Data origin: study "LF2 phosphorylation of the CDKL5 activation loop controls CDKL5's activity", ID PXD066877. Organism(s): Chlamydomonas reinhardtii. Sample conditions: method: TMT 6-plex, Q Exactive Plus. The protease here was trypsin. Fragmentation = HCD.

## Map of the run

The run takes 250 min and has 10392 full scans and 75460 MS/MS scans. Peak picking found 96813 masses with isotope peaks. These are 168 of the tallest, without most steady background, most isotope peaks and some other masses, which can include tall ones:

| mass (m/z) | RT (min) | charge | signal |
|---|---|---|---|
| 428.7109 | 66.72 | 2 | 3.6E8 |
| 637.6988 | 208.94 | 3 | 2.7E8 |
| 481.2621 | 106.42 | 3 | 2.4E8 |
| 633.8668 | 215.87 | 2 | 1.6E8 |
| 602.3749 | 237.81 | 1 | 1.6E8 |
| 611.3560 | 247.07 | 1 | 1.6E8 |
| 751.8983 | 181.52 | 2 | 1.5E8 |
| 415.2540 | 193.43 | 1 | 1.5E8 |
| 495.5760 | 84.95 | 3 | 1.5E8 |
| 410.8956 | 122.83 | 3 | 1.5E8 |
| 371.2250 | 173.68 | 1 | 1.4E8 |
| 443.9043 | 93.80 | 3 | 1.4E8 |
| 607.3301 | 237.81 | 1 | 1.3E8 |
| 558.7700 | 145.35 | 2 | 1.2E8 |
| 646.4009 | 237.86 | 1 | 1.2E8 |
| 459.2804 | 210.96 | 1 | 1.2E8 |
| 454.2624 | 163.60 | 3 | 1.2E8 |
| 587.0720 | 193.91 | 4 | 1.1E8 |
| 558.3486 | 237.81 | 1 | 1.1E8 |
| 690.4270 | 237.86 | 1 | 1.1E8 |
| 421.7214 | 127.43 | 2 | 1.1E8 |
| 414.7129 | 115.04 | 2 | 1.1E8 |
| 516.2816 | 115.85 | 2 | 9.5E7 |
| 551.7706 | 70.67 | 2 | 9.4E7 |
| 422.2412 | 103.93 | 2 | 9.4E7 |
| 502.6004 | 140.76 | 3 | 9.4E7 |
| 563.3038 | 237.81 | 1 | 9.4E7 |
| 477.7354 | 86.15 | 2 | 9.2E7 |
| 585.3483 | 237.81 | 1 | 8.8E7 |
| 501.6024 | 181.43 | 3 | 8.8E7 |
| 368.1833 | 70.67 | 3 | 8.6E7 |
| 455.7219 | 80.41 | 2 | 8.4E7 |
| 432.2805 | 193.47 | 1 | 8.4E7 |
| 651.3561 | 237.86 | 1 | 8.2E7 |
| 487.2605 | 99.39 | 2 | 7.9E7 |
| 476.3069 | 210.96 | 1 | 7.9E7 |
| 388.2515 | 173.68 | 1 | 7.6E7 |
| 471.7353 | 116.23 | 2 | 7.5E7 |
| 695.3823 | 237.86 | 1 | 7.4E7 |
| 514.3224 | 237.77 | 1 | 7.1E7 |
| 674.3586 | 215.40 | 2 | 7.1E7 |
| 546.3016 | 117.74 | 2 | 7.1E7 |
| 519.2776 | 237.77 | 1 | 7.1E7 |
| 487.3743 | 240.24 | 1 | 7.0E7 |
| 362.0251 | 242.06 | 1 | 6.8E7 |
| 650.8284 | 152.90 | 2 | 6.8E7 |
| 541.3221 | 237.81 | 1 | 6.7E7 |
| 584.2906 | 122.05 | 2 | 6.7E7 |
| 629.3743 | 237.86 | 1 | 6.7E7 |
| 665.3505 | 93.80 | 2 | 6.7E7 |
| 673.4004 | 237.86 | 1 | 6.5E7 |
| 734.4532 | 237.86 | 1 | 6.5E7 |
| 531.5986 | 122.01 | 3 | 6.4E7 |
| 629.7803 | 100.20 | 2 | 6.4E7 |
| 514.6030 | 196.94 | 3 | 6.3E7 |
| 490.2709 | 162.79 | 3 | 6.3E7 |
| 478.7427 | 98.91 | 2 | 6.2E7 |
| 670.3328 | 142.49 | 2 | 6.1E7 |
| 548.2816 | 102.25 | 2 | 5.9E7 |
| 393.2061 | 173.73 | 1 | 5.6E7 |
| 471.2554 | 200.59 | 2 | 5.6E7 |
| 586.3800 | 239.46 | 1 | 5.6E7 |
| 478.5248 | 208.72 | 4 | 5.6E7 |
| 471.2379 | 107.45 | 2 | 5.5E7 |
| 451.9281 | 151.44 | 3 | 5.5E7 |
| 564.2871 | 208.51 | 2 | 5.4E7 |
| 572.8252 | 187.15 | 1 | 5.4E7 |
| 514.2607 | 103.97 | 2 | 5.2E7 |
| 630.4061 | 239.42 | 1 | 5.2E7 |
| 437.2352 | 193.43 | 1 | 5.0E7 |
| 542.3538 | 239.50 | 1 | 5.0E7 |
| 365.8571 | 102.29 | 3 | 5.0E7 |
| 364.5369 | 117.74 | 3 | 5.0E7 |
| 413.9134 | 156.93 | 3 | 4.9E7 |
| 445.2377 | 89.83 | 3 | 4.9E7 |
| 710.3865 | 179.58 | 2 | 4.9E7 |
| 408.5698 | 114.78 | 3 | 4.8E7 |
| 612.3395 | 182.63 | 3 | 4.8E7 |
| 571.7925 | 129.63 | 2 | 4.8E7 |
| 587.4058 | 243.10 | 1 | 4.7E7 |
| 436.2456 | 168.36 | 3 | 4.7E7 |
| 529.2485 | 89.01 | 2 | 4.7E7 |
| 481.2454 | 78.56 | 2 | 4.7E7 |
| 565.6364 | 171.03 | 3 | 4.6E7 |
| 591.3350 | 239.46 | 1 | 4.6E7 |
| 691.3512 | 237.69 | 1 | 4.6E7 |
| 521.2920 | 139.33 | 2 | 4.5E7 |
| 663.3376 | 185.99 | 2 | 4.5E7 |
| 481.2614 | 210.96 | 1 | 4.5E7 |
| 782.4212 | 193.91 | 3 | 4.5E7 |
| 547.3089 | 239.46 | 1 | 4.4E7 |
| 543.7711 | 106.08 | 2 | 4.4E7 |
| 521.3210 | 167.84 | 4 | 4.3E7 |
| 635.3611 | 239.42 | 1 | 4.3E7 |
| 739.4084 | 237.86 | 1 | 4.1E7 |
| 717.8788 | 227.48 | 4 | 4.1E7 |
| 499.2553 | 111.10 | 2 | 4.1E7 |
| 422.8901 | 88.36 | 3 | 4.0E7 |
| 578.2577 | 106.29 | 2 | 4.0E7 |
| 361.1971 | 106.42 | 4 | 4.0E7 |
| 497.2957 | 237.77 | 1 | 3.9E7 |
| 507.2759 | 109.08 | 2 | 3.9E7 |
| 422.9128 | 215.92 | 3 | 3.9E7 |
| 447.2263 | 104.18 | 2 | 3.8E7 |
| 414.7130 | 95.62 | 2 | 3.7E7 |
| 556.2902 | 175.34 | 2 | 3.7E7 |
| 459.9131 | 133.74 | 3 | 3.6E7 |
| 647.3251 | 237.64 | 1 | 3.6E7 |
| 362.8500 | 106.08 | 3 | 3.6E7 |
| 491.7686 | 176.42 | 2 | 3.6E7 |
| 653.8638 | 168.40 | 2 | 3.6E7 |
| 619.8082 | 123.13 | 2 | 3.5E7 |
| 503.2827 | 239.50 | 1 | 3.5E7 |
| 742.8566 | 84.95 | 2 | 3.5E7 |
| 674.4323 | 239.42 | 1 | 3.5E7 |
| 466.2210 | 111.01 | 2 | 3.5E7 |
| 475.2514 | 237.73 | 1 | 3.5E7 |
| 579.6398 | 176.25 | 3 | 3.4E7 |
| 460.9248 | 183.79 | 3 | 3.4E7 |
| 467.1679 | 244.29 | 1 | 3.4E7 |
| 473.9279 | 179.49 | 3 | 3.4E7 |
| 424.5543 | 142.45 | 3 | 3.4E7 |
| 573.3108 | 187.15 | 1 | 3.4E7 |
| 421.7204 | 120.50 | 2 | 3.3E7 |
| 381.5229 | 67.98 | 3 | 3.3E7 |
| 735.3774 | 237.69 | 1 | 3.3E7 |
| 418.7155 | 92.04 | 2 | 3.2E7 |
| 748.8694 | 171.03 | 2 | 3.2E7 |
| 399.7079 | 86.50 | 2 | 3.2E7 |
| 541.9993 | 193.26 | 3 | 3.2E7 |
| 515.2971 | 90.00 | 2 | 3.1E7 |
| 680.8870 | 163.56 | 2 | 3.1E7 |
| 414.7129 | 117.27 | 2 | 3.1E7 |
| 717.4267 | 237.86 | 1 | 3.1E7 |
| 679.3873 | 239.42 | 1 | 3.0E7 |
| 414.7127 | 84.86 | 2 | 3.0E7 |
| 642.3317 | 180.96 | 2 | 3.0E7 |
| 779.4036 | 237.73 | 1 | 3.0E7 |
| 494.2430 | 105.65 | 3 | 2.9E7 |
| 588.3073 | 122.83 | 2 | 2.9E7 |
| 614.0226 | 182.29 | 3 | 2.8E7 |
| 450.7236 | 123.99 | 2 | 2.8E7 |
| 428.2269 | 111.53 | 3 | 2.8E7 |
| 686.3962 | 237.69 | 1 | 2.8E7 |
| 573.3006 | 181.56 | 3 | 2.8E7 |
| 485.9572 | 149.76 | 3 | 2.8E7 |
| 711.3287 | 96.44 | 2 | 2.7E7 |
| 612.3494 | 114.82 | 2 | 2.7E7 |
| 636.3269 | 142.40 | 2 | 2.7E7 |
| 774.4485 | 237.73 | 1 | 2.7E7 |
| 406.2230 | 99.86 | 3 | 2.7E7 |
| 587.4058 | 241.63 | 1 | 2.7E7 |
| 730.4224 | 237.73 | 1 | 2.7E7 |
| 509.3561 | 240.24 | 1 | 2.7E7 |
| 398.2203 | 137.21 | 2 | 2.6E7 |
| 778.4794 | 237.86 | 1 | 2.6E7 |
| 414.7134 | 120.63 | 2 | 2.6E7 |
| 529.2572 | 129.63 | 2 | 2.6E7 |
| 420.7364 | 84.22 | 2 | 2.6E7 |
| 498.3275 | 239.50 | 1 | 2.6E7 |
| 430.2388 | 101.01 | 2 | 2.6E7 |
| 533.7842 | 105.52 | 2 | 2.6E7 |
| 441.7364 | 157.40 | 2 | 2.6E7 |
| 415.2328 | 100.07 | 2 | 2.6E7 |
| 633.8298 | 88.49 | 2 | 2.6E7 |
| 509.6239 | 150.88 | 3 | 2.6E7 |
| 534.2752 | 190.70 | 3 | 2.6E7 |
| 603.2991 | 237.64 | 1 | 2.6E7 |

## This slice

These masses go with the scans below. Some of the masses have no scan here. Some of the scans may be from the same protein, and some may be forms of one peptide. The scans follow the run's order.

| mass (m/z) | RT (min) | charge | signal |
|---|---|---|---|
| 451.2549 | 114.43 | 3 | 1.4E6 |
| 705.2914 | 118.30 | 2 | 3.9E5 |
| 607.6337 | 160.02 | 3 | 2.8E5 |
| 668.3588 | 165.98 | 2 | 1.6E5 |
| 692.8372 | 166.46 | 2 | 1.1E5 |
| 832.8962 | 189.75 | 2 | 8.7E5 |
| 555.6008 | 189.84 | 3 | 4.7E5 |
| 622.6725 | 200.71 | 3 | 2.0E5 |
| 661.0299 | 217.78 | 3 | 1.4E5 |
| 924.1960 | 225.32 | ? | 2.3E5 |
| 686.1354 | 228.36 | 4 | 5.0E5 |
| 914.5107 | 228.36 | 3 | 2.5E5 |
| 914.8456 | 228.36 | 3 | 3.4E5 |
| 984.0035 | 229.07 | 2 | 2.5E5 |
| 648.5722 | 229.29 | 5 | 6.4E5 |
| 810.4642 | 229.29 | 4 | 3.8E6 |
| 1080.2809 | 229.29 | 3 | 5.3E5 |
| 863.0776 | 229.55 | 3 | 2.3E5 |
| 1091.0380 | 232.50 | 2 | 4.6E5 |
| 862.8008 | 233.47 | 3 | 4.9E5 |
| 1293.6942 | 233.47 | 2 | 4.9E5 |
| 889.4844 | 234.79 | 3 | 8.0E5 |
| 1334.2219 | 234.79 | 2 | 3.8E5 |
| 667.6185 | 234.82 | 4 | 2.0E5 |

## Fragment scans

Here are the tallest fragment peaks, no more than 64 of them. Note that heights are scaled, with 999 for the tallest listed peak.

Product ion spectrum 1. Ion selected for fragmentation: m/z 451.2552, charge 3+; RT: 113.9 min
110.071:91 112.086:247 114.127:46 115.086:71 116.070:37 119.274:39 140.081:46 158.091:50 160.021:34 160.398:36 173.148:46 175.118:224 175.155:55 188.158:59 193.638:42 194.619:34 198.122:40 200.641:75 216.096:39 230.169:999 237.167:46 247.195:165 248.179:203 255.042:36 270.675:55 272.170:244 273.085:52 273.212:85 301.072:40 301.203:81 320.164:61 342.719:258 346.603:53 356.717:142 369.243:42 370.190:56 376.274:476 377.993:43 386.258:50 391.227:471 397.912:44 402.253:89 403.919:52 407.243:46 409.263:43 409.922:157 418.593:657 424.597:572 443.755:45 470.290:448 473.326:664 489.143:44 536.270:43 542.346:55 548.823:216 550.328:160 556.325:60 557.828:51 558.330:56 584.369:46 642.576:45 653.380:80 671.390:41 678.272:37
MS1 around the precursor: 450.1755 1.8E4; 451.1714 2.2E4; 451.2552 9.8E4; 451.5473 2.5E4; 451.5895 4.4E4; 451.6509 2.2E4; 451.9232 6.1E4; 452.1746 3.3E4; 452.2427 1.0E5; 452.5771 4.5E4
Proposed sequence: (tmt)-RTPQS(ph)PK(tmt) (probable)
Ions assigned:
  112.086 R-17 immonium
  193.638 b1^2
  230.169 intact tag
  237.167 y2^2
  356.717 b4^2
  376.274 y1
  391.227 b5-98^2
  418.593 precursor-98^3
  470.290 b2-17
  473.326 y2
  542.346 y3-98
  584.369 b3

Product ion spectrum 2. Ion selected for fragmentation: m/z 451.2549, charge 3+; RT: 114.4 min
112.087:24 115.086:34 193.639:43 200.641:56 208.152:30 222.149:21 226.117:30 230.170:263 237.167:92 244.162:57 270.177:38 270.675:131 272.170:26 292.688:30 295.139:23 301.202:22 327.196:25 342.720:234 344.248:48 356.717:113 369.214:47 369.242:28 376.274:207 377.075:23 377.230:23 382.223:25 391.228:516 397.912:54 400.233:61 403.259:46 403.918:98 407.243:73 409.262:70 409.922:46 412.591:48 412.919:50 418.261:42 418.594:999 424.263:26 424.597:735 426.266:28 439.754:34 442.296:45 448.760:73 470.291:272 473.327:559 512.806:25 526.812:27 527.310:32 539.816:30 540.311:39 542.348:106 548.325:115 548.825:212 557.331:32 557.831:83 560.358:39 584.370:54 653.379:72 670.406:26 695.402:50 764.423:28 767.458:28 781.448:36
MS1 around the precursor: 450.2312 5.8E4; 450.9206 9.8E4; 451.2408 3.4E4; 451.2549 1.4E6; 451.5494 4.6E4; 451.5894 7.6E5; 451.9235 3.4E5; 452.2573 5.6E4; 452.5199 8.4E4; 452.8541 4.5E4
The same precursor as scan 1. The peaks in common include that scan's b1^2, b3, b4^2, y1, y2 and y2^2.
Proposed sequence: (tmt)-RTPQS(ph)PK(tmt) (secure)
Ions assigned:
  112.087 R-17 immonium
  193.639 b1^2
  226.117 internal PQ
  230.170 intact tag
  237.167 y2^2
  244.162 b2^2
  292.688 b3^2
  356.717 b4^2
  376.274 y1
  391.228 b5-98^2
  418.594 precursor-98^3
  439.754 b6-98^2
  470.291 b2-17
  473.327 y2
  542.348 y3-98
  584.370 b3
  670.406 y4-98
  695.402 b4-17
  767.458 y5-98
  781.448 b5-98

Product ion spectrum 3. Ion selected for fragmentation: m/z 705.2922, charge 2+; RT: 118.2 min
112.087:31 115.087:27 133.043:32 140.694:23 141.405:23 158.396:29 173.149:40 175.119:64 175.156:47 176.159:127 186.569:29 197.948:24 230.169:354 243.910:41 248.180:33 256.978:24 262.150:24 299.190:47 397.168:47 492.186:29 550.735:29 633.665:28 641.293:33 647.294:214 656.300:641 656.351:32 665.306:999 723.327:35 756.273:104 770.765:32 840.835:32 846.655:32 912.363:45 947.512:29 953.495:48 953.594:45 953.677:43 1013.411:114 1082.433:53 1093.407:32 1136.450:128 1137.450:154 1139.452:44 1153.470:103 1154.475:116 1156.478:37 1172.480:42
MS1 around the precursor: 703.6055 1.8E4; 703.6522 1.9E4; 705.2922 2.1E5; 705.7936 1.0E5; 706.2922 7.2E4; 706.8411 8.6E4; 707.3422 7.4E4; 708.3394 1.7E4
Proposed sequence: (tmt)-S(ph)TGVSC(cam)C(cam)SSR (secure)
Ions assigned:
  112.087 R-17 immonium
  133.043 C(cam) immonium
  175.119 y1
  230.169 intact tag
  262.150 y2
  397.168 b1
  492.186 y4-17
  656.300 precursor-98^2
  723.327 b5-18
  756.273 y6
  912.363 y8
  1013.411 y9

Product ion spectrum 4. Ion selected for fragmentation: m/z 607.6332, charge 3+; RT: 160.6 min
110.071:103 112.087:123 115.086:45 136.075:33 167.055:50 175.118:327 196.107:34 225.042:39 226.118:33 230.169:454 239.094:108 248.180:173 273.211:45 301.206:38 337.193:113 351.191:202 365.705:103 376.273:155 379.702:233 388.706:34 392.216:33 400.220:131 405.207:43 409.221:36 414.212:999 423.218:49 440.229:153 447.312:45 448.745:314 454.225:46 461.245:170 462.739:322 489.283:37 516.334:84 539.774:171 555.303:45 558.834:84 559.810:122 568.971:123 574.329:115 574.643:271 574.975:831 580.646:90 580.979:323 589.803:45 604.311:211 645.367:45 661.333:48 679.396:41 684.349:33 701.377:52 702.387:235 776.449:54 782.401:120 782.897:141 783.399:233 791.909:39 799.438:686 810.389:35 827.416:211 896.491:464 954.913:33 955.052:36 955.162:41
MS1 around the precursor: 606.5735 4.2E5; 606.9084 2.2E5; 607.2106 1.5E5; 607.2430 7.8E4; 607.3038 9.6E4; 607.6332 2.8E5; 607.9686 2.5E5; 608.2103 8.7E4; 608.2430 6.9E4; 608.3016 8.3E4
Proposed sequence: (tmt)-REGEGS(ph)PPGALGGATR (secure)
Ions assigned:
  112.087 R-17 immonium
  175.118 y1
  226.118 internal PGA
  230.169 intact tag
  351.191 b4^2
  379.702 b5^2
  400.220 y9^2
  414.212 b6-98^2
  448.745 y10^2
  461.245 y5
  462.739 b7-98^2
  539.774 b9-98^2
  555.303 b3-17
  574.329 y6
  574.975 precursor-98^3
  645.367 y7
  684.349 b4-17
  701.377 b4
  702.387 y8
  799.438 y9
  827.416 b6-98
  896.491 y10

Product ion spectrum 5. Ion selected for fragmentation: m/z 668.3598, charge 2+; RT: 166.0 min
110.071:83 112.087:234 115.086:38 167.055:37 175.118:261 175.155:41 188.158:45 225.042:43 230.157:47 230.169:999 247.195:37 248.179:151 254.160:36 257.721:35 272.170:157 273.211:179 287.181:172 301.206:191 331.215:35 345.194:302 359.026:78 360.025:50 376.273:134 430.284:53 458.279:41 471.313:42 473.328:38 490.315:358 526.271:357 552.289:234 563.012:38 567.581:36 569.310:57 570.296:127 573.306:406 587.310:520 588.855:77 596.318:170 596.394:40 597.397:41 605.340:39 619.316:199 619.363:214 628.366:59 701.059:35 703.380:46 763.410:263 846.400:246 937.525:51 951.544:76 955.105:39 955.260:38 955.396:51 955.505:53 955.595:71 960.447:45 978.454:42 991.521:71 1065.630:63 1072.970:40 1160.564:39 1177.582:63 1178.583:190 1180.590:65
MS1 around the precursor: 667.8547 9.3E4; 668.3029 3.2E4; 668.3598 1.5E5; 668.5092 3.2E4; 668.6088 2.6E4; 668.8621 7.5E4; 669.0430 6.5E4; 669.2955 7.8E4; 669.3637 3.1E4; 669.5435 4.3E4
Proposed sequence: (tmt)-DLDGTDNK(tmt) (secure)
Ions assigned:
  230.169 intact tag
  345.194 b1
  376.273 y1
  430.284 a2
  458.279 b2
  490.315 y2
  573.306 b3
  605.340 y3
  763.410 y5
  846.400 b6
  960.447 b7
  991.521 y7

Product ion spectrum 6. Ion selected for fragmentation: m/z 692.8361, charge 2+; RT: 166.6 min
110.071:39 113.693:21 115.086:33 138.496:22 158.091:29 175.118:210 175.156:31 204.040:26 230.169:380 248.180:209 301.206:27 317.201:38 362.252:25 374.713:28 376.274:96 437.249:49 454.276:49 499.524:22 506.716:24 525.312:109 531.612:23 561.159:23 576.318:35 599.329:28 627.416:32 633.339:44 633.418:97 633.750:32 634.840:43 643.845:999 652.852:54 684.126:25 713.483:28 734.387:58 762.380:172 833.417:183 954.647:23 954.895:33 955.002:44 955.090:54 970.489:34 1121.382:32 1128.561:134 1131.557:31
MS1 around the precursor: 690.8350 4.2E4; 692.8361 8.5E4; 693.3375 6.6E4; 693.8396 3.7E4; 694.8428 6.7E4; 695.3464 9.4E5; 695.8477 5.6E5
Proposed sequence: (tmt)-SSTAGEAPS(ph)LR (secure)
Ions assigned:
  158.091 y1-17
  175.118 y1
  230.169 intact tag
  317.201 b1
  454.276 y4-98
  525.312 y5-98
  576.318 b4
  633.339 b5
  643.845 precursor-98^2
  734.387 a6
  762.380 b6
  833.417 b7
  970.489 y10-98

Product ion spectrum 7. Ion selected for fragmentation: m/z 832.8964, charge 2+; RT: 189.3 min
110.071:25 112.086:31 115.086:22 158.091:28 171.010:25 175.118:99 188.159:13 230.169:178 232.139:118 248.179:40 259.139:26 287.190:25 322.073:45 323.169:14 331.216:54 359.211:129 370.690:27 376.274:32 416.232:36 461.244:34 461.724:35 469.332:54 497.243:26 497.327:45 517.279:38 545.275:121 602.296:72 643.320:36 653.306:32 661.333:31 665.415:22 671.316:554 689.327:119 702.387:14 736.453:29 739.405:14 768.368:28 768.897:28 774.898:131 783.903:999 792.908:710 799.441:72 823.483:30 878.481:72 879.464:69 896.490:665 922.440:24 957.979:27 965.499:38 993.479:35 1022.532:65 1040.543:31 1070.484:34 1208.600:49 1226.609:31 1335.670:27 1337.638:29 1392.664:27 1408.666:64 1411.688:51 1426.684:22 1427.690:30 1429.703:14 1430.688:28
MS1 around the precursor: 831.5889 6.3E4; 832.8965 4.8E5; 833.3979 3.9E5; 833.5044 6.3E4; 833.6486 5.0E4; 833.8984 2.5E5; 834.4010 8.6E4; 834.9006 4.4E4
Against scan 4, the neutral mass is about 156.10 Da lighter. Shared peaks include that scan's y1, y5, y8, y9 and y10. Moved by the same mass: scan 4's b4 to 545.275 (b3 here).
Proposed sequence: (tmt)-EGEGS(ph)PPGALGGATR (secure)
Ions assigned:
  112.086 R-17 immonium
  158.091 y1-17
  175.118 y1
  230.169 intact tag
  259.139 y2-17
  323.169 internal PPGA
  331.216 a1
  359.211 b1
  416.232 b2
  461.244 y5
  517.279 a3
  545.275 b3
  602.296 b4
  671.316 b5-98
  702.387 y8
  768.368 b6-98
  783.903 precursor-98^2
  799.441 y9
  878.481 y10-18
  879.464 y10-17
  896.490 y10
  922.440 b8-98
  993.479 b9-98
  1022.532 y12-98
  1208.600 y14-98

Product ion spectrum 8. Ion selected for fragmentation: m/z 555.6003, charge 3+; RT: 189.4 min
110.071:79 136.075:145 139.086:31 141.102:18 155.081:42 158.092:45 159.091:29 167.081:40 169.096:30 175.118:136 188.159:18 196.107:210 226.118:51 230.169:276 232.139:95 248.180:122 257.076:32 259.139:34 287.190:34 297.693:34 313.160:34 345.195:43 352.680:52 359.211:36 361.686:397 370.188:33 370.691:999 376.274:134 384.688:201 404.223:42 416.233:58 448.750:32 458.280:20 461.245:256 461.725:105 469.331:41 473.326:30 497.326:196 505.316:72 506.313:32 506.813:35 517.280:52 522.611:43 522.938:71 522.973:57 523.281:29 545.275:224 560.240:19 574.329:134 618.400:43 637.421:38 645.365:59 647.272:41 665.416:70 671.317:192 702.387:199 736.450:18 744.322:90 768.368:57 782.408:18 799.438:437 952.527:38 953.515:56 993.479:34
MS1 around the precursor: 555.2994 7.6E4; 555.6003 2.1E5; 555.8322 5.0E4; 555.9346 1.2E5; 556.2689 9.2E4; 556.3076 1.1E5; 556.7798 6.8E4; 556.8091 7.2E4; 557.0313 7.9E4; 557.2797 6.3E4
The same neutral mass as scan 7, at another charge and at about the same time. Shared peaks include that scan's b1, b2, b3, y1, y5, y8 and y9.
Proposed sequence: (tmt)-EGEGS(ph)PPGALGGATR (secure)
Ions assigned:
  158.092 y1-17
  175.118 y1
  226.118 internal PGA
  230.169 intact tag
  259.139 y2-17
  359.211 b1
  404.223 y4
  416.233 b2
  448.750 y10^2
  461.245 y5
  517.280 a3
  522.938 precursor-98^3
  545.275 b3
  574.329 y6
  645.365 y7
  671.317 b5-98
  702.387 y8
  768.368 b6-98
  782.408 y9-17
  799.438 y9
  993.479 b9-98

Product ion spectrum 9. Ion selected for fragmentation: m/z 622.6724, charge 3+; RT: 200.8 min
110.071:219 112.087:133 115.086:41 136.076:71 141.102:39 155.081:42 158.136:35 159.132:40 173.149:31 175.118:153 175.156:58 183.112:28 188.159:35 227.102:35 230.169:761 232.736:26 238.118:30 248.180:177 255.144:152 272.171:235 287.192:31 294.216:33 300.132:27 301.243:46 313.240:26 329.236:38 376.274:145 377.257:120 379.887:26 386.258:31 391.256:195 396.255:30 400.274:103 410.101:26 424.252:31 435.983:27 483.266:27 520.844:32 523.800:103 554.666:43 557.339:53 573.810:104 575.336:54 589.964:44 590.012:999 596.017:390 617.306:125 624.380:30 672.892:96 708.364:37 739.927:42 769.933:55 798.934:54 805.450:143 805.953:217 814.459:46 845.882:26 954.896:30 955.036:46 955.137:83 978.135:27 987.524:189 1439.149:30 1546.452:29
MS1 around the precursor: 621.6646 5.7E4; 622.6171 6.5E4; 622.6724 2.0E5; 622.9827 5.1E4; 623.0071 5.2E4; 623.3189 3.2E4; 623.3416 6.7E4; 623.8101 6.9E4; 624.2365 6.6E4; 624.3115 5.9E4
Proposed sequence: (tmt)-GHK(tmt)PLS(ph)FTTSPR (uncertain); (tmt)-GHK(tmt)PLSFTTS(ph)PR (outside chance)
Same sequence; the site is what is uncertain.
Ions assigned, assuming the first:
  110.071 H immonium
  112.087 R-17 immonium
  175.118 y1
  230.169 intact tag
  255.144 y2-17
  272.171 y2
  287.192 b1
  391.256 b3^2
  396.255 a2
  424.252 b2
  590.012 precursor-98^3
  672.892 y10-98^2
  708.364 y6
  987.524 y9-98

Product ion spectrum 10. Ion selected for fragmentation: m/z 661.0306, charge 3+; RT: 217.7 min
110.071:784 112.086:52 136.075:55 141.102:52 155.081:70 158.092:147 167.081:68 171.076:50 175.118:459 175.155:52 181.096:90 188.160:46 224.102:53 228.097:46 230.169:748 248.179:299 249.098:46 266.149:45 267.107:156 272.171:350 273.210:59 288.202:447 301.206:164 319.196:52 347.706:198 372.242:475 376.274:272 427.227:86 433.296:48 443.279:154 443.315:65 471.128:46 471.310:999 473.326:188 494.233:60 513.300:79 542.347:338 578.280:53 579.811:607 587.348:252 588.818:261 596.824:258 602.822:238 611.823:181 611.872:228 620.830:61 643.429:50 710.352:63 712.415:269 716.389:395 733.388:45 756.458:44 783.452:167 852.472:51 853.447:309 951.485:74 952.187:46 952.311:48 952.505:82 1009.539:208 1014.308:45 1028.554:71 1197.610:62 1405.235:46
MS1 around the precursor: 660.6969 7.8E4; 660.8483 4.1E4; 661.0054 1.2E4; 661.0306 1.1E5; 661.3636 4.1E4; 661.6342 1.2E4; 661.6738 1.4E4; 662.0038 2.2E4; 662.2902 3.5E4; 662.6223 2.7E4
Proposed sequence: (tmt)-AAVPSGASTGVHEAVELR with an M+1 precursor (secure)
Ions assigned:
  110.071 H immonium
  112.086 R-17 immonium
  158.092 y1-17
  175.118 y1
  230.169 intact tag
  249.098 internal HE-18
  267.107 internal HE
  273.210 a1
  288.202 y2
  301.206 b1
  372.242 b2
  427.227 y7^2
  443.315 a3
  471.310 b3
  587.348 y5
  712.415 b6
  716.389 y6
  783.452 b7
  852.472 b8-18
  853.447 y7
  1009.539 y9
  1028.554 b10
  1197.610 y11

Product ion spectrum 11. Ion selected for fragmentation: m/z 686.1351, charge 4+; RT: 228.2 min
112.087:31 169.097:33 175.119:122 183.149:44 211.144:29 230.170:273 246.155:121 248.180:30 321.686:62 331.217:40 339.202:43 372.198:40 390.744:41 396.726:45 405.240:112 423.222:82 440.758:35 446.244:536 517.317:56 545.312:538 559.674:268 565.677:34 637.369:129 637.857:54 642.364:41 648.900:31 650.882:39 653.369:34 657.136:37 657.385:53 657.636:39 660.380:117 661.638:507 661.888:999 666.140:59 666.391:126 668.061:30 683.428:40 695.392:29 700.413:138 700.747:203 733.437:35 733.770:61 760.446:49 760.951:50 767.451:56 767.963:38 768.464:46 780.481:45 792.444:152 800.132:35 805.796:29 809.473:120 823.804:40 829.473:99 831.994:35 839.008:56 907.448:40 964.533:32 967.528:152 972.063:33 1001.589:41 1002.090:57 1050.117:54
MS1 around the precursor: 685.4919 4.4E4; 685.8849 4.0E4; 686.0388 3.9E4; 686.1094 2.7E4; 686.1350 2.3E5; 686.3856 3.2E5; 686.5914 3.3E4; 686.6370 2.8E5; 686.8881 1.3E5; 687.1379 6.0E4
Proposed sequence: (tmt)-TDVPPLDK(tmt)PLQTAPALRGS(ph)AR (secure)
Ions assigned:
  112.087 R-17 immonium
  169.097 internal AP
  175.119 y1
  183.149 internal PL-28
  211.144 internal PL
  230.170 intact tag
  246.155 y2
  331.217 b1
  339.202 internal PLQ
  372.198 y4-98
  405.240 y8-98^2
  423.222 internal PPLD
  440.758 y9-98^2
  446.244 b2
  517.317 a3
  545.312 b3
  642.364 b4
  660.380 y13-98^2
  661.638 precursor-98^4
  661.888 precursor-98^4 13C
  683.428 internal PLDK(tmt)
  767.963 b10^2
  768.464 b10^2 13C
  780.481 internal PPLDK(tmt)
  809.473 y8-98
  831.994 b11^2
  839.008 y14-98^2
  907.448 y8
  967.528 b7
  1001.589 y17-98^2
  1002.090 y17-98^2 13C
  1050.117 b16-17^2

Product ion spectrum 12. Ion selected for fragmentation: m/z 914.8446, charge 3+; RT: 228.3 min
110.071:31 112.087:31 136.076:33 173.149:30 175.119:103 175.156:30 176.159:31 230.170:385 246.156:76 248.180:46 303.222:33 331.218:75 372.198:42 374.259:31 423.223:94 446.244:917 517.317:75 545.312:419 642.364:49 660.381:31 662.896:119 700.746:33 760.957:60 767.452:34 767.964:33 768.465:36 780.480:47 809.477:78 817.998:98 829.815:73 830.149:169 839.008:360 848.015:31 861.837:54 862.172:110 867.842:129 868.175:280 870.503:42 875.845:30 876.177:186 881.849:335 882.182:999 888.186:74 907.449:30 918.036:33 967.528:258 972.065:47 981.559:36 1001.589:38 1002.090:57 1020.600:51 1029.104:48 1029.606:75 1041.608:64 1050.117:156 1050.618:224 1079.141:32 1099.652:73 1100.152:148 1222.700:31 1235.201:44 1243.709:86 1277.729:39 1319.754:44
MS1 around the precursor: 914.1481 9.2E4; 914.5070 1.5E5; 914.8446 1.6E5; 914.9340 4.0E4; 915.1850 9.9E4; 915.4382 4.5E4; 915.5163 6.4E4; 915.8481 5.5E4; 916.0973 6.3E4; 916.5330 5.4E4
Proposed sequence: (tmt)-TDVPPLDK(tmt)PLQTAPALRGS(ph)AR with an M+1 precursor (secure)
Ions assigned:
  112.087 R-17 immonium
  175.119 y1
  230.170 intact tag
  246.156 y2
  303.222 a1
  331.218 b1
  372.198 y4-98
  423.223 internal PPLD
  446.244 b2
  517.317 a3
  545.312 b3
  642.364 b4
  660.381 y13-98^2
  662.896 b8^2
  767.964 b10^2
  768.465 b10^2 13C
  780.480 internal PPLDK(tmt)
  809.477 y8-98
  839.008 y14-98^2
  881.849 precursor-98^3
  882.182 precursor-98^3 13C
  907.449 y8
  918.036 b13^2
  967.528 b7
  981.559 y10-98
  1001.589 y17-98^2
  1002.090 b15^2
  1050.117 b16-17^2
  1050.618 b16-17^2 13C
  1099.652 y19-98^2
  1100.152 y19-98^2 13C
  1222.700 y12-98
  1319.754 y13-98

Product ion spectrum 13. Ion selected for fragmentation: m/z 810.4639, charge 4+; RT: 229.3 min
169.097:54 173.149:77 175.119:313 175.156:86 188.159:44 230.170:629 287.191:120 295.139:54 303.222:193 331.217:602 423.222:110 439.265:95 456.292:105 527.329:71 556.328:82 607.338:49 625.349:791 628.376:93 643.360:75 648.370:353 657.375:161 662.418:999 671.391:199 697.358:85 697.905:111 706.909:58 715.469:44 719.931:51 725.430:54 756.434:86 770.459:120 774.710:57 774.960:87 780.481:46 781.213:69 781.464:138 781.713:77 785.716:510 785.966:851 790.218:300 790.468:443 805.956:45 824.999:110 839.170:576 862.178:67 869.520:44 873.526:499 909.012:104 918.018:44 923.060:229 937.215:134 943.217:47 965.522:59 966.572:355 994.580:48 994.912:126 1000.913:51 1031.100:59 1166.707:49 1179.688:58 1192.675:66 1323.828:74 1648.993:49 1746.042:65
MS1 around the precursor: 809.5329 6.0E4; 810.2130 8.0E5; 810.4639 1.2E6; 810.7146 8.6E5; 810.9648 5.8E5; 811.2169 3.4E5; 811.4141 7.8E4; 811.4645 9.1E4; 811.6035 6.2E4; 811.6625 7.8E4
Proposed sequence: (tmt)-TPQS(ph)PK(tmt)TDVPPLDK(tmt)PLQTAPALR with an M+1 precursor (probable); (tmt)-TPQSPK(tmt)T(ph)DVPPLDK(tmt)PLQTAPALR with an M+1 precursor (outside chance)
Same sequence; the site is what is uncertain.
Ions assigned, assuming the first:
  169.097 internal AP
  175.119 y1
  230.170 intact tag
  303.222 a1
  331.217 b1
  423.222 internal PPLD
  439.265 y4-17
  456.292 y4
  527.329 y5
  556.328 b3
  625.349 b4-98
  628.376 y6
  648.370 b8-98^2
  662.418 y10^2
  671.391 internal PK(tmt)TD
  697.358 b8^2
  697.905 b9-98^2
  719.931 y11^2
  756.434 y7
  770.459 internal PK(tmt)TDV
  780.481 internal PPLDK(tmt)
  785.716 precursor-98^4
  785.966 precursor-98^4 13C
  805.956 precursor-17^4
  824.999 y13^2
  839.170 y19^3
  869.520 y8
  873.526 y14^2
  909.012 b13-98^2
  923.060 y15^2
  966.572 y9
  1031.100 y17^2
  1323.828 y10
  1648.993 y13
  1746.042 y14

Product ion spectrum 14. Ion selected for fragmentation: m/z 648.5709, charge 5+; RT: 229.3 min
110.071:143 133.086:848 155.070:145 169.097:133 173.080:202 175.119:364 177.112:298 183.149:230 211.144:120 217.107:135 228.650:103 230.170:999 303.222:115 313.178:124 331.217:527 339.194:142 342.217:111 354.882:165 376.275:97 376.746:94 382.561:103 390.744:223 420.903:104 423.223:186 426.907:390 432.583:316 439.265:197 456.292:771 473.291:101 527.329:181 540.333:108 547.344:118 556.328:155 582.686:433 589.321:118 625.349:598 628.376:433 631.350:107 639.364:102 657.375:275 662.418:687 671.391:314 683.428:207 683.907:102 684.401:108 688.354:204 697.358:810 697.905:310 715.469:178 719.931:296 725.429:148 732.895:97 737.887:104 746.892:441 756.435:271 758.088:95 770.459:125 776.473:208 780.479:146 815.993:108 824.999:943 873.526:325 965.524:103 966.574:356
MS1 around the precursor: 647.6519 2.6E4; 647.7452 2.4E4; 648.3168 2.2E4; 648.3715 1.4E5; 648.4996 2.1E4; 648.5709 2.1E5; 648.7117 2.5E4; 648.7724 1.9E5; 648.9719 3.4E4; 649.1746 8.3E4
Proposed sequence: (tmt)-TPQS(ph)PK(tmt)TDVPPLDK(tmt)PLQTAPALR with an M+1 precursor (secure)
Ions assigned:
  169.097 internal AP
  175.119 y1
  183.149 internal PL-28
  211.144 internal PL
  228.650 y4^2
  230.170 intact tag
  303.222 a1
  331.217 b1
  342.217 y3-17
  423.223 internal PPLD
  439.265 y4-17
  456.292 y4
  473.291 internal DK(tmt)
  527.329 y5
  540.333 b6-98^2
  556.328 b3
  582.686 y14^3
  589.321 b6^2
  625.349 b4-98
  628.376 y6
  662.418 y10^2
  671.391 internal PK(tmt)TD
  683.428 internal PLDK(tmt)
  688.354 b8-18^2
  697.358 b8^2
  697.905 b9-98^2
  719.931 y11^2
  737.887 b9-18^2
  746.892 b9^2
  756.435 y7
  758.088 b14^3
  770.459 internal PK(tmt)TDV
  776.473 y12^2
  780.479 internal PPLDK(tmt)
  815.993 y13-18^2
  824.999 y13^2
  873.526 y14^2
  966.574 y9

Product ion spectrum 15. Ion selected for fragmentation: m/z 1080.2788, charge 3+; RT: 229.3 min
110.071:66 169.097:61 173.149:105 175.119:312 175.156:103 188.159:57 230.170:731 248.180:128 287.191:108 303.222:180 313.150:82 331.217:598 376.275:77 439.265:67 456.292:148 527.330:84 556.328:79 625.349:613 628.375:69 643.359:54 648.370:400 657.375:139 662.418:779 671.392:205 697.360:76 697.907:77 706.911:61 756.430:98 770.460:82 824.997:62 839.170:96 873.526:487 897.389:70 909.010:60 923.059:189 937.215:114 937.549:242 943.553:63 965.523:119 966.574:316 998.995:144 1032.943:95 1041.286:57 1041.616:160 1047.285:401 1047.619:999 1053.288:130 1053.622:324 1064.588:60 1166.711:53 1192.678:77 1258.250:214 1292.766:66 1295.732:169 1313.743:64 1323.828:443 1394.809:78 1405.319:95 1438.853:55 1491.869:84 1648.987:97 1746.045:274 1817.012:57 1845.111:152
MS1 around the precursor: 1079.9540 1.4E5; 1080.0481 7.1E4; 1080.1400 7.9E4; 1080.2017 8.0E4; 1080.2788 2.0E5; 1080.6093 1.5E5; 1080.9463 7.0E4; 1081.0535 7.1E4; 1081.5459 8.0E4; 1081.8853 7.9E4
Proposed sequence: (tmt)-TPQS(ph)PK(tmt)TDVPPLDK(tmt)PLQTAPALR with an M+1 precursor (probable)
Ions assigned:
  169.097 internal AP
  175.119 y1
  230.170 intact tag
  303.222 a1
  331.217 b1
  439.265 y4-17
  456.292 y4
  527.330 y5
  556.328 b3
  625.349 b4-98
  628.375 y6
  648.370 b8-98^2
  662.418 y10^2
  671.392 internal PK(tmt)TD
  697.360 b8^2
  697.907 b9-98^2
  756.430 y7
  770.460 internal PK(tmt)TDV
  824.997 y13^2
  873.526 y14^2
  909.010 b13-98^2
  923.059 y15^2
  966.574 y9
  1047.285 precursor-98^3
  1047.619 precursor-98^3 13C
  1258.250 y19^2
  1292.766 y20-98^2
  1295.732 b8-98
  1323.828 y10
  1394.809 b9-98
  1405.319 y22-98^2
  1438.853 y11
  1648.987 y13
  1746.045 y14
  1817.012 b13-98
  1845.111 y15

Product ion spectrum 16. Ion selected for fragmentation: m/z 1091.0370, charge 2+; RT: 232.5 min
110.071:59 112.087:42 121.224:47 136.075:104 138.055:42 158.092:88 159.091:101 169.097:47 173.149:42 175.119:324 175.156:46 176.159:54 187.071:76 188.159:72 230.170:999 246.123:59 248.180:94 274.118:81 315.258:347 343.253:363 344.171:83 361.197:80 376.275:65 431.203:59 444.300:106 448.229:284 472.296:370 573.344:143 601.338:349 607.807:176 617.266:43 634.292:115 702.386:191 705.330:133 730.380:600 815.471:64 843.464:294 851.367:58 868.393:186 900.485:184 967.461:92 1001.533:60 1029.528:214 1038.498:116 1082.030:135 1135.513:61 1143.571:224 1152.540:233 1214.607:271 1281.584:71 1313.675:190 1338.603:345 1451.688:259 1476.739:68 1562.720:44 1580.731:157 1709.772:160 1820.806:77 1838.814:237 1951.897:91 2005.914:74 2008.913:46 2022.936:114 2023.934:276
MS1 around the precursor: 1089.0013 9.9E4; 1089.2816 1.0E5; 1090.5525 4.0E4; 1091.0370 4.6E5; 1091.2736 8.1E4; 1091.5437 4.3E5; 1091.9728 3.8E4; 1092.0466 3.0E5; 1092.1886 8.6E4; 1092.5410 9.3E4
Proposed sequence: (tmt)-IEEELGENAVYAGESWR (secure)
Ions assigned:
  112.087 R-17 immonium
  136.075 Y immonium
  158.092 y1-17
  159.091 W immonium
  175.119 y1
  187.071 internal GE
  230.170 intact tag
  246.123 internal SW-28
  274.118 internal SW
  315.258 a1
  343.253 b1
  344.171 y2-17
  361.197 y2
  431.203 y3-17
  444.300 a2
  448.229 y3
  472.296 b2
  573.344 a3
  601.338 b3
  617.266 y5-17
  634.292 y5
  702.386 a4
  705.330 y6
  730.380 b4
  815.471 a5
  843.464 b5
  851.367 y7-17
  868.393 y7
  900.485 b6
  967.461 y8
  1001.533 a7
  1029.528 b7
  1038.498 y9
  1082.030 precursor-18^2
  1135.513 y10-17
  1143.571 b8
  1152.540 y10
  1214.607 b9
  1281.584 y11
  1313.675 b10
  1338.603 y12
  1451.688 y13
  1476.739 b11
  1562.720 y14-18
  1580.731 y14
  1709.772 y15
  1820.806 y16-18
  1838.814 y16

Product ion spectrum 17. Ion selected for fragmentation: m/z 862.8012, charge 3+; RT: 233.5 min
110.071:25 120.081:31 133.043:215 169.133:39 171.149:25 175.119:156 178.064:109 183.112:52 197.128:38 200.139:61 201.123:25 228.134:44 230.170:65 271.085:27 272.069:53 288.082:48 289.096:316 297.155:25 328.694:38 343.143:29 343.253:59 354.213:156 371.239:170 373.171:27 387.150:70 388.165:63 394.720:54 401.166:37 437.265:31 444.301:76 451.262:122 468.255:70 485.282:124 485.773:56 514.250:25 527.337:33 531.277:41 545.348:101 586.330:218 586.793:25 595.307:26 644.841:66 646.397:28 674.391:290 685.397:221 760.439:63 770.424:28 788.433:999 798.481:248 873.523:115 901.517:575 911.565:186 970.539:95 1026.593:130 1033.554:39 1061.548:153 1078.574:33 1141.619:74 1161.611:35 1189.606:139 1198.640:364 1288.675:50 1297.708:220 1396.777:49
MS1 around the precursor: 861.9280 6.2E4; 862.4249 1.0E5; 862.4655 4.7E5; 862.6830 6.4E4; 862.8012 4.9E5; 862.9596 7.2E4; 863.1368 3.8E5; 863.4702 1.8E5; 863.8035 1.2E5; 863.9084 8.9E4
Proposed sequence: (tmt)-LTTENIC(cam)QVVGDDILVTNPVR with an M+1 precursor (secure)
Ions assigned:
  133.043 C(cam) immonium
  169.133 internal PV-28
  175.119 y1
  183.112 internal VT-18
  197.128 internal PV
  200.139 internal NI-28
  201.123 internal VT
  228.134 internal NI
  230.170 intact tag
  288.082 internal GDD
  289.096 internal C(cam)Q
  343.253 b1
  354.213 y3-17
  371.239 y3
  387.150 internal VGDD
  388.165 internal NIC(cam)
  401.166 internal GDDI
  444.301 b2
  468.255 y4-17
  485.282 y4
  527.337 b3-18
  545.348 b3
  586.330 y5
  646.397 a4
  674.391 b4
  685.397 y6
  760.439 a5
  770.424 b5-18
  788.433 b5
  798.481 y7
  873.523 a6
  901.517 b6
  911.565 y8
  1026.593 y9
  1033.554 a7
  1061.548 b7
  1141.619 y10
  1161.611 a8
  1189.606 b8
  1198.640 y11
  1288.675 b9
  1297.708 y12
  1396.777 y13

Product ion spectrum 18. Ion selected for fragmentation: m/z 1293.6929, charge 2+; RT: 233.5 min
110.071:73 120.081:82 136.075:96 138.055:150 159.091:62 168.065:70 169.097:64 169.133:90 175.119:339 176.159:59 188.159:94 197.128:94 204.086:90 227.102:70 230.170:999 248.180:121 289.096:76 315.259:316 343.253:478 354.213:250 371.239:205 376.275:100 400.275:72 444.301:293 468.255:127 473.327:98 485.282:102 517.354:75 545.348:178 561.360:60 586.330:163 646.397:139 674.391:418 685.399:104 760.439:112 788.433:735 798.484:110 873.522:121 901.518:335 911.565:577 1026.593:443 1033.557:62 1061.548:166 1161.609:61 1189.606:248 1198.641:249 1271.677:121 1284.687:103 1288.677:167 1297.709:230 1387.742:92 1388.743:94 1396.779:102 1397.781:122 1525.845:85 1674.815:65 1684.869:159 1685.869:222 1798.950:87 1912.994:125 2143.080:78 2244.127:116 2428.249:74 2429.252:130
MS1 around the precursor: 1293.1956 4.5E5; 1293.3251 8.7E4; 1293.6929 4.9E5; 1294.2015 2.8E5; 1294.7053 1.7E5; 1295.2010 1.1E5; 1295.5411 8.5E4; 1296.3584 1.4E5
Proposed sequence: (tmt)-LTTENIC(cam)QVVGDDILVTNPVR with an M+1 precursor (secure)
Ions assigned:
  169.133 internal PV-28
  175.119 y1
  197.128 internal PV
  230.170 intact tag
  289.096 internal C(cam)Q
  315.259 a1
  343.253 b1
  354.213 y3-17
  371.239 y3
  444.301 b2
  468.255 y4-17
  485.282 y4
  517.354 a3
  545.348 b3
  586.330 y5
  646.397 a4
  674.391 b4
  685.399 y6
  760.439 a5
  788.433 b5
  798.484 y7
  873.522 a6
  901.518 b6
  911.565 y8
  1026.593 y9
  1033.557 a7
  1061.548 b7
  1161.609 a8
  1189.606 b8
  1198.641 y11
  1284.687 precursor-17^2
  1288.677 b9
  1297.709 y12
  1387.742 b10
  1388.743 b10 13C
  1396.779 y13
  1397.781 y13 13C
  1674.815 b13
  1684.869 y15
  1685.869 y15 13C

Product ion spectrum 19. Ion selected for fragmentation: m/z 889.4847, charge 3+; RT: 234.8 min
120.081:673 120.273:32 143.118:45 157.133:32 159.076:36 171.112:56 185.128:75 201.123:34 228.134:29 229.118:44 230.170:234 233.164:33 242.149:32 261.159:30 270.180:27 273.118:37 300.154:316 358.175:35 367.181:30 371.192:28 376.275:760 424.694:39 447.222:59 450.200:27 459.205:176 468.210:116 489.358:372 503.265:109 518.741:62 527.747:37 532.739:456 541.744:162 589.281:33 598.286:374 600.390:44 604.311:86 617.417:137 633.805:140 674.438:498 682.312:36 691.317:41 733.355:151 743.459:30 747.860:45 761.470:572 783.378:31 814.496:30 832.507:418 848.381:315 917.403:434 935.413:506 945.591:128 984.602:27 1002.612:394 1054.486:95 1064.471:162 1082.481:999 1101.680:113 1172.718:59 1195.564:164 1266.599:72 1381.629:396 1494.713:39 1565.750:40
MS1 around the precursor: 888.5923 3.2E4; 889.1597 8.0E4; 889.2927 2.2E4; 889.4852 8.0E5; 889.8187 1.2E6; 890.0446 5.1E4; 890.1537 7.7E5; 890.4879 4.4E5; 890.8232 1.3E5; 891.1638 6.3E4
Proposed sequence: (tmt)-SGETEDSFIADLAVGLASGQIK(tmt) (secure)
Ions assigned:
  120.081 F immonium
  143.118 internal AV-28
  157.133 internal IA-28
  159.076 internal AS
  171.112 internal AV
  185.128 internal IA
  201.123 internal DL-28
  228.134 internal AVG
  229.118 internal DL
  230.170 intact tag
  233.164 internal FI-28
  242.149 internal QI
  261.159 internal FI
  270.180 internal VGL
  273.118 internal SGQ
  300.154 internal IAD
  371.192 internal ADLA
  376.275 y1
  447.222 internal FIAD
  489.358 y2
  503.265 b3
  600.390 y3-17
  604.311 b4
  617.417 y3
  674.438 y4
  733.355 b5
  743.459 y5-18
  761.470 y5
  814.496 y6-18
  832.507 y6
  848.381 b6
  917.403 b7-18
  935.413 b7
  945.591 y7
  984.602 y8-18
  1002.612 y8
  1054.486 a8
  1064.471 b8-18
  1082.481 b8
  1101.680 y9
  1172.718 y10
  1195.564 b9
  1266.599 b10
  1381.629 b11
  1494.713 b12
  1565.750 b13

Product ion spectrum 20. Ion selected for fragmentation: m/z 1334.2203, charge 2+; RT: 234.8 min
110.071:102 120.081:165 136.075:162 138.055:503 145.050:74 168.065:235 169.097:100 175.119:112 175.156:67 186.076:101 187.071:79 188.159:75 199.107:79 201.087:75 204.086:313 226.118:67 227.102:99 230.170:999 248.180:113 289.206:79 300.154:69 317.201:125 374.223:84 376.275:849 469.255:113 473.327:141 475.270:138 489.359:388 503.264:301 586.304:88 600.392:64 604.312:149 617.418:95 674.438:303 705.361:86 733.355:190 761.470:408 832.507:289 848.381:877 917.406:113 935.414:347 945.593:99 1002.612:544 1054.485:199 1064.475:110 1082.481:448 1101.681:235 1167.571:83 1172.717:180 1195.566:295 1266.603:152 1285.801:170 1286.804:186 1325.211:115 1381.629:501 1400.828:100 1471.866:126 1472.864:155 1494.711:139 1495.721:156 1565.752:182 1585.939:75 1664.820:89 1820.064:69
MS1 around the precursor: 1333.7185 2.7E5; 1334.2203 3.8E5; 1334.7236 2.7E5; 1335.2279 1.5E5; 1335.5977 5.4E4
Proposed sequence: (tmt)-SGETEDSFIADLAVGLASGQIK(tmt) with an M+1 precursor (secure)
Ions assigned:
  120.081 F immonium
  187.071 internal GE
  230.170 intact tag
  289.206 a1
  300.154 internal IAD
  317.201 b1
  374.223 b2
  376.275 y1
  475.270 a3
  489.359 y2
  503.264 b3
  586.304 b4-18
  600.392 y3-17
  604.312 b4
  617.418 y3
  674.438 y4
  705.361 a5
  733.355 b5
  761.470 y5
  832.507 y6
  848.381 b6
  917.406 b7-18
  935.414 b7
  945.593 y7
  1002.612 y8
  1054.485 a8
  1064.475 b8-18
  1082.481 b8
  1101.681 y9
  1167.571 a9
  1172.717 y10
  1195.566 b9
  1266.603 b10
  1285.801 y11
  1286.804 y11 13C
  1325.211 precursor-17^2
  1381.629 b11
  1400.828 y12
  1471.866 y13
  1472.864 y13 13C
  1494.711 b12
  1495.721 b12 13C
  1565.752 b13
  1664.820 b14

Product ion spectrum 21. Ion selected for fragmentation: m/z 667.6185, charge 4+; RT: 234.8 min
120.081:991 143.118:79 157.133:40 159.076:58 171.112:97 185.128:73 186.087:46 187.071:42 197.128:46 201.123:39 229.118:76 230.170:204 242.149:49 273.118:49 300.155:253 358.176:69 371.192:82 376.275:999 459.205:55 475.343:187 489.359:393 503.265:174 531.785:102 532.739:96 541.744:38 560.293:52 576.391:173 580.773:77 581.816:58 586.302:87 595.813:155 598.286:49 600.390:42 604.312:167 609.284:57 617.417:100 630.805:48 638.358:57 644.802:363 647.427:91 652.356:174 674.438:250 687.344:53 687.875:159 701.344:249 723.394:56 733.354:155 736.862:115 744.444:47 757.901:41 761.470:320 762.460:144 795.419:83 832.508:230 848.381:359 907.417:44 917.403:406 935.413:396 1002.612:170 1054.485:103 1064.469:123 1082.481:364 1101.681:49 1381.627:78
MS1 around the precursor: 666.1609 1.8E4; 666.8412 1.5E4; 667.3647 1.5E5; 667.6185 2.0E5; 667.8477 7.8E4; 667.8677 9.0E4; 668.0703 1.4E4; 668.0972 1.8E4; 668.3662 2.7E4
Proposed sequence: (tmt)-SGETEDSFIADLAVGLASGQIK(tmt) with an M+1 precursor (probable)
Ions assigned:
  120.081 F immonium
  143.118 internal AV-28
  157.133 internal IA-28
  159.076 internal AS
  171.112 internal AV
  185.128 internal IA
  186.087 internal GQ
  187.071 internal GE
  201.123 internal DL-28
  229.118 internal DL
  230.170 intact tag
  242.149 internal QI
  273.118 internal SGQ
  300.155 internal IAD
  371.192 internal ADLA
  376.275 y1
  489.359 y2
  503.265 b3
  586.302 b4-18
  600.390 y3-17
  604.312 b4
  617.417 y3
  674.438 y4
  733.354 b5
  744.444 y5-17
  761.470 y5
  832.508 y6
  848.381 b6
  907.417 a7
  917.403 b7-18
  935.413 b7
  1002.612 y8
  1054.485 a8
  1064.469 b8-18
  1082.481 b8
  1101.681 y9
  1381.627 b11

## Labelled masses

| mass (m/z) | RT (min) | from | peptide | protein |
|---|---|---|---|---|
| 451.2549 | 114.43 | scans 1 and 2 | (tmt)-RTPQS(ph)PK(tmt) | AAA+ ATPase domain-containing protein (A0A2K3CYE9) |
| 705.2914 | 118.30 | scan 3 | (tmt)-S(ph)TGVSC(cam)C(cam)SSR | CobW C-terminal domain-containing protein (A0A2K3E861) |
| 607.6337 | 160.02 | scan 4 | (tmt)-REGEGS(ph)PPGALGGATR | AAA+ ATPase domain-containing protein (A0A2K3CYE9) |
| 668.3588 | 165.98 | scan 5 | (tmt)-DLDGTDNK(tmt) | phosphopyruvate hydratase (A8JH98) |
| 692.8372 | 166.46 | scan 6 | (tmt)-SSTAGEAPS(ph)LR | CobW C-terminal domain-containing protein (A0A2K3E861) |
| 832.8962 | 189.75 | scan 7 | (tmt)-EGEGS(ph)PPGALGGATR | AAA+ ATPase domain-containing protein (A0A2K3CYE9) |
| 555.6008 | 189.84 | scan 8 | (tmt)-EGEGS(ph)PPGALGGATR | AAA+ ATPase domain-containing protein (A0A2K3CYE9) |
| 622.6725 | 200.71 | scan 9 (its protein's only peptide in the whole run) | (tmt)-GHK(tmt)PLS(ph)FTTSPR (uncertain) | PRMT1, if the peptide is right (rests on one peptide) |
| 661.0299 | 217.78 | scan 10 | (tmt)-AAVPSGASTGVHEAVELR with an M+1 precursor | phosphopyruvate hydratase (A8JH98) |
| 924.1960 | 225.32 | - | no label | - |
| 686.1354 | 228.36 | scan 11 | (tmt)-TDVPPLDK(tmt)PLQTAPALRGS(ph)AR | AAA+ ATPase domain-containing protein (A0A2K3CYE9) |
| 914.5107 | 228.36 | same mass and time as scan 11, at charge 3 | (tmt)-TDVPPLDK(tmt)PLQTAPALRGS(ph)AR | AAA+ ATPase domain-containing protein (A0A2K3CYE9) |
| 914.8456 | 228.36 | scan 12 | (tmt)-TDVPPLDK(tmt)PLQTAPALRGS(ph)AR with an M+1 precursor | AAA+ ATPase domain-containing protein (A0A2K3CYE9) |
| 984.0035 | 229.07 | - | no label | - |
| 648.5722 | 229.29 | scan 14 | (tmt)-TPQS(ph)PK(tmt)TDVPPLDK(tmt)PLQTAPALR with an M+1 precursor | AAA+ ATPase domain-containing protein (A0A2K3CYE9) |
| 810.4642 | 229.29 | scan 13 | (tmt)-TPQS(ph)PK(tmt)TDVPPLDK(tmt)PLQTAPALR with an M+1 precursor (site uncertain) | AAA+ ATPase domain-containing protein (A0A2K3CYE9) |
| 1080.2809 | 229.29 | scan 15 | (tmt)-TPQS(ph)PK(tmt)TDVPPLDK(tmt)PLQTAPALR with an M+1 precursor | AAA+ ATPase domain-containing protein (A0A2K3CYE9) |
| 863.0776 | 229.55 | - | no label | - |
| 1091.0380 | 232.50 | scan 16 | (tmt)-IEEELGENAVYAGESWR | phosphopyruvate hydratase (A8JH98) |
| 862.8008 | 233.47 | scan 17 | (tmt)-LTTENIC(cam)QVVGDDILVTNPVR with an M+1 precursor | phosphopyruvate hydratase (A8JH98) |
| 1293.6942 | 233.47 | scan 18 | (tmt)-LTTENIC(cam)QVVGDDILVTNPVR with an M+1 precursor | phosphopyruvate hydratase (A8JH98) |
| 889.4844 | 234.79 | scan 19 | (tmt)-SGETEDSFIADLAVGLASGQIK(tmt) | phosphopyruvate hydratase (A8JH98) |
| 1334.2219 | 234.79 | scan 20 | (tmt)-SGETEDSFIADLAVGLASGQIK(tmt) with an M+1 precursor | phosphopyruvate hydratase (A8JH98) |
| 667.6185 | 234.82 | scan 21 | (tmt)-SGETEDSFIADLAVGLASGQIK(tmt) with an M+1 precursor | phosphopyruvate hydratase (A8JH98) |

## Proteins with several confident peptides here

- Scans 1, 2, 4, 7, 8, 11, 12, 13, 14 and 15: 5 peptides of AAA+ ATPase domain-containing protein (CHLRE_14g627576v5, A0A2K3CYE9). These scans cover residues 86-113 and 115-130 of its 4191 residues.
- Scans 3 and 6: 2 peptides of CobW C-terminal domain-containing protein (CHLRE_01g052000v5, A0A2K3E861). These scans cover residues 280-290 and 293-302 of its 495 residues.
- Scans 5, 10, 16, 17, 18, 19, 20 and 21: 5 peptides of phosphopyruvate hydratase (CHLRE_12g513200v5, A8JH98). These scans cover residues 77-94, 138-145, 351-371, 417-438 and 457-473 of its 477 residues.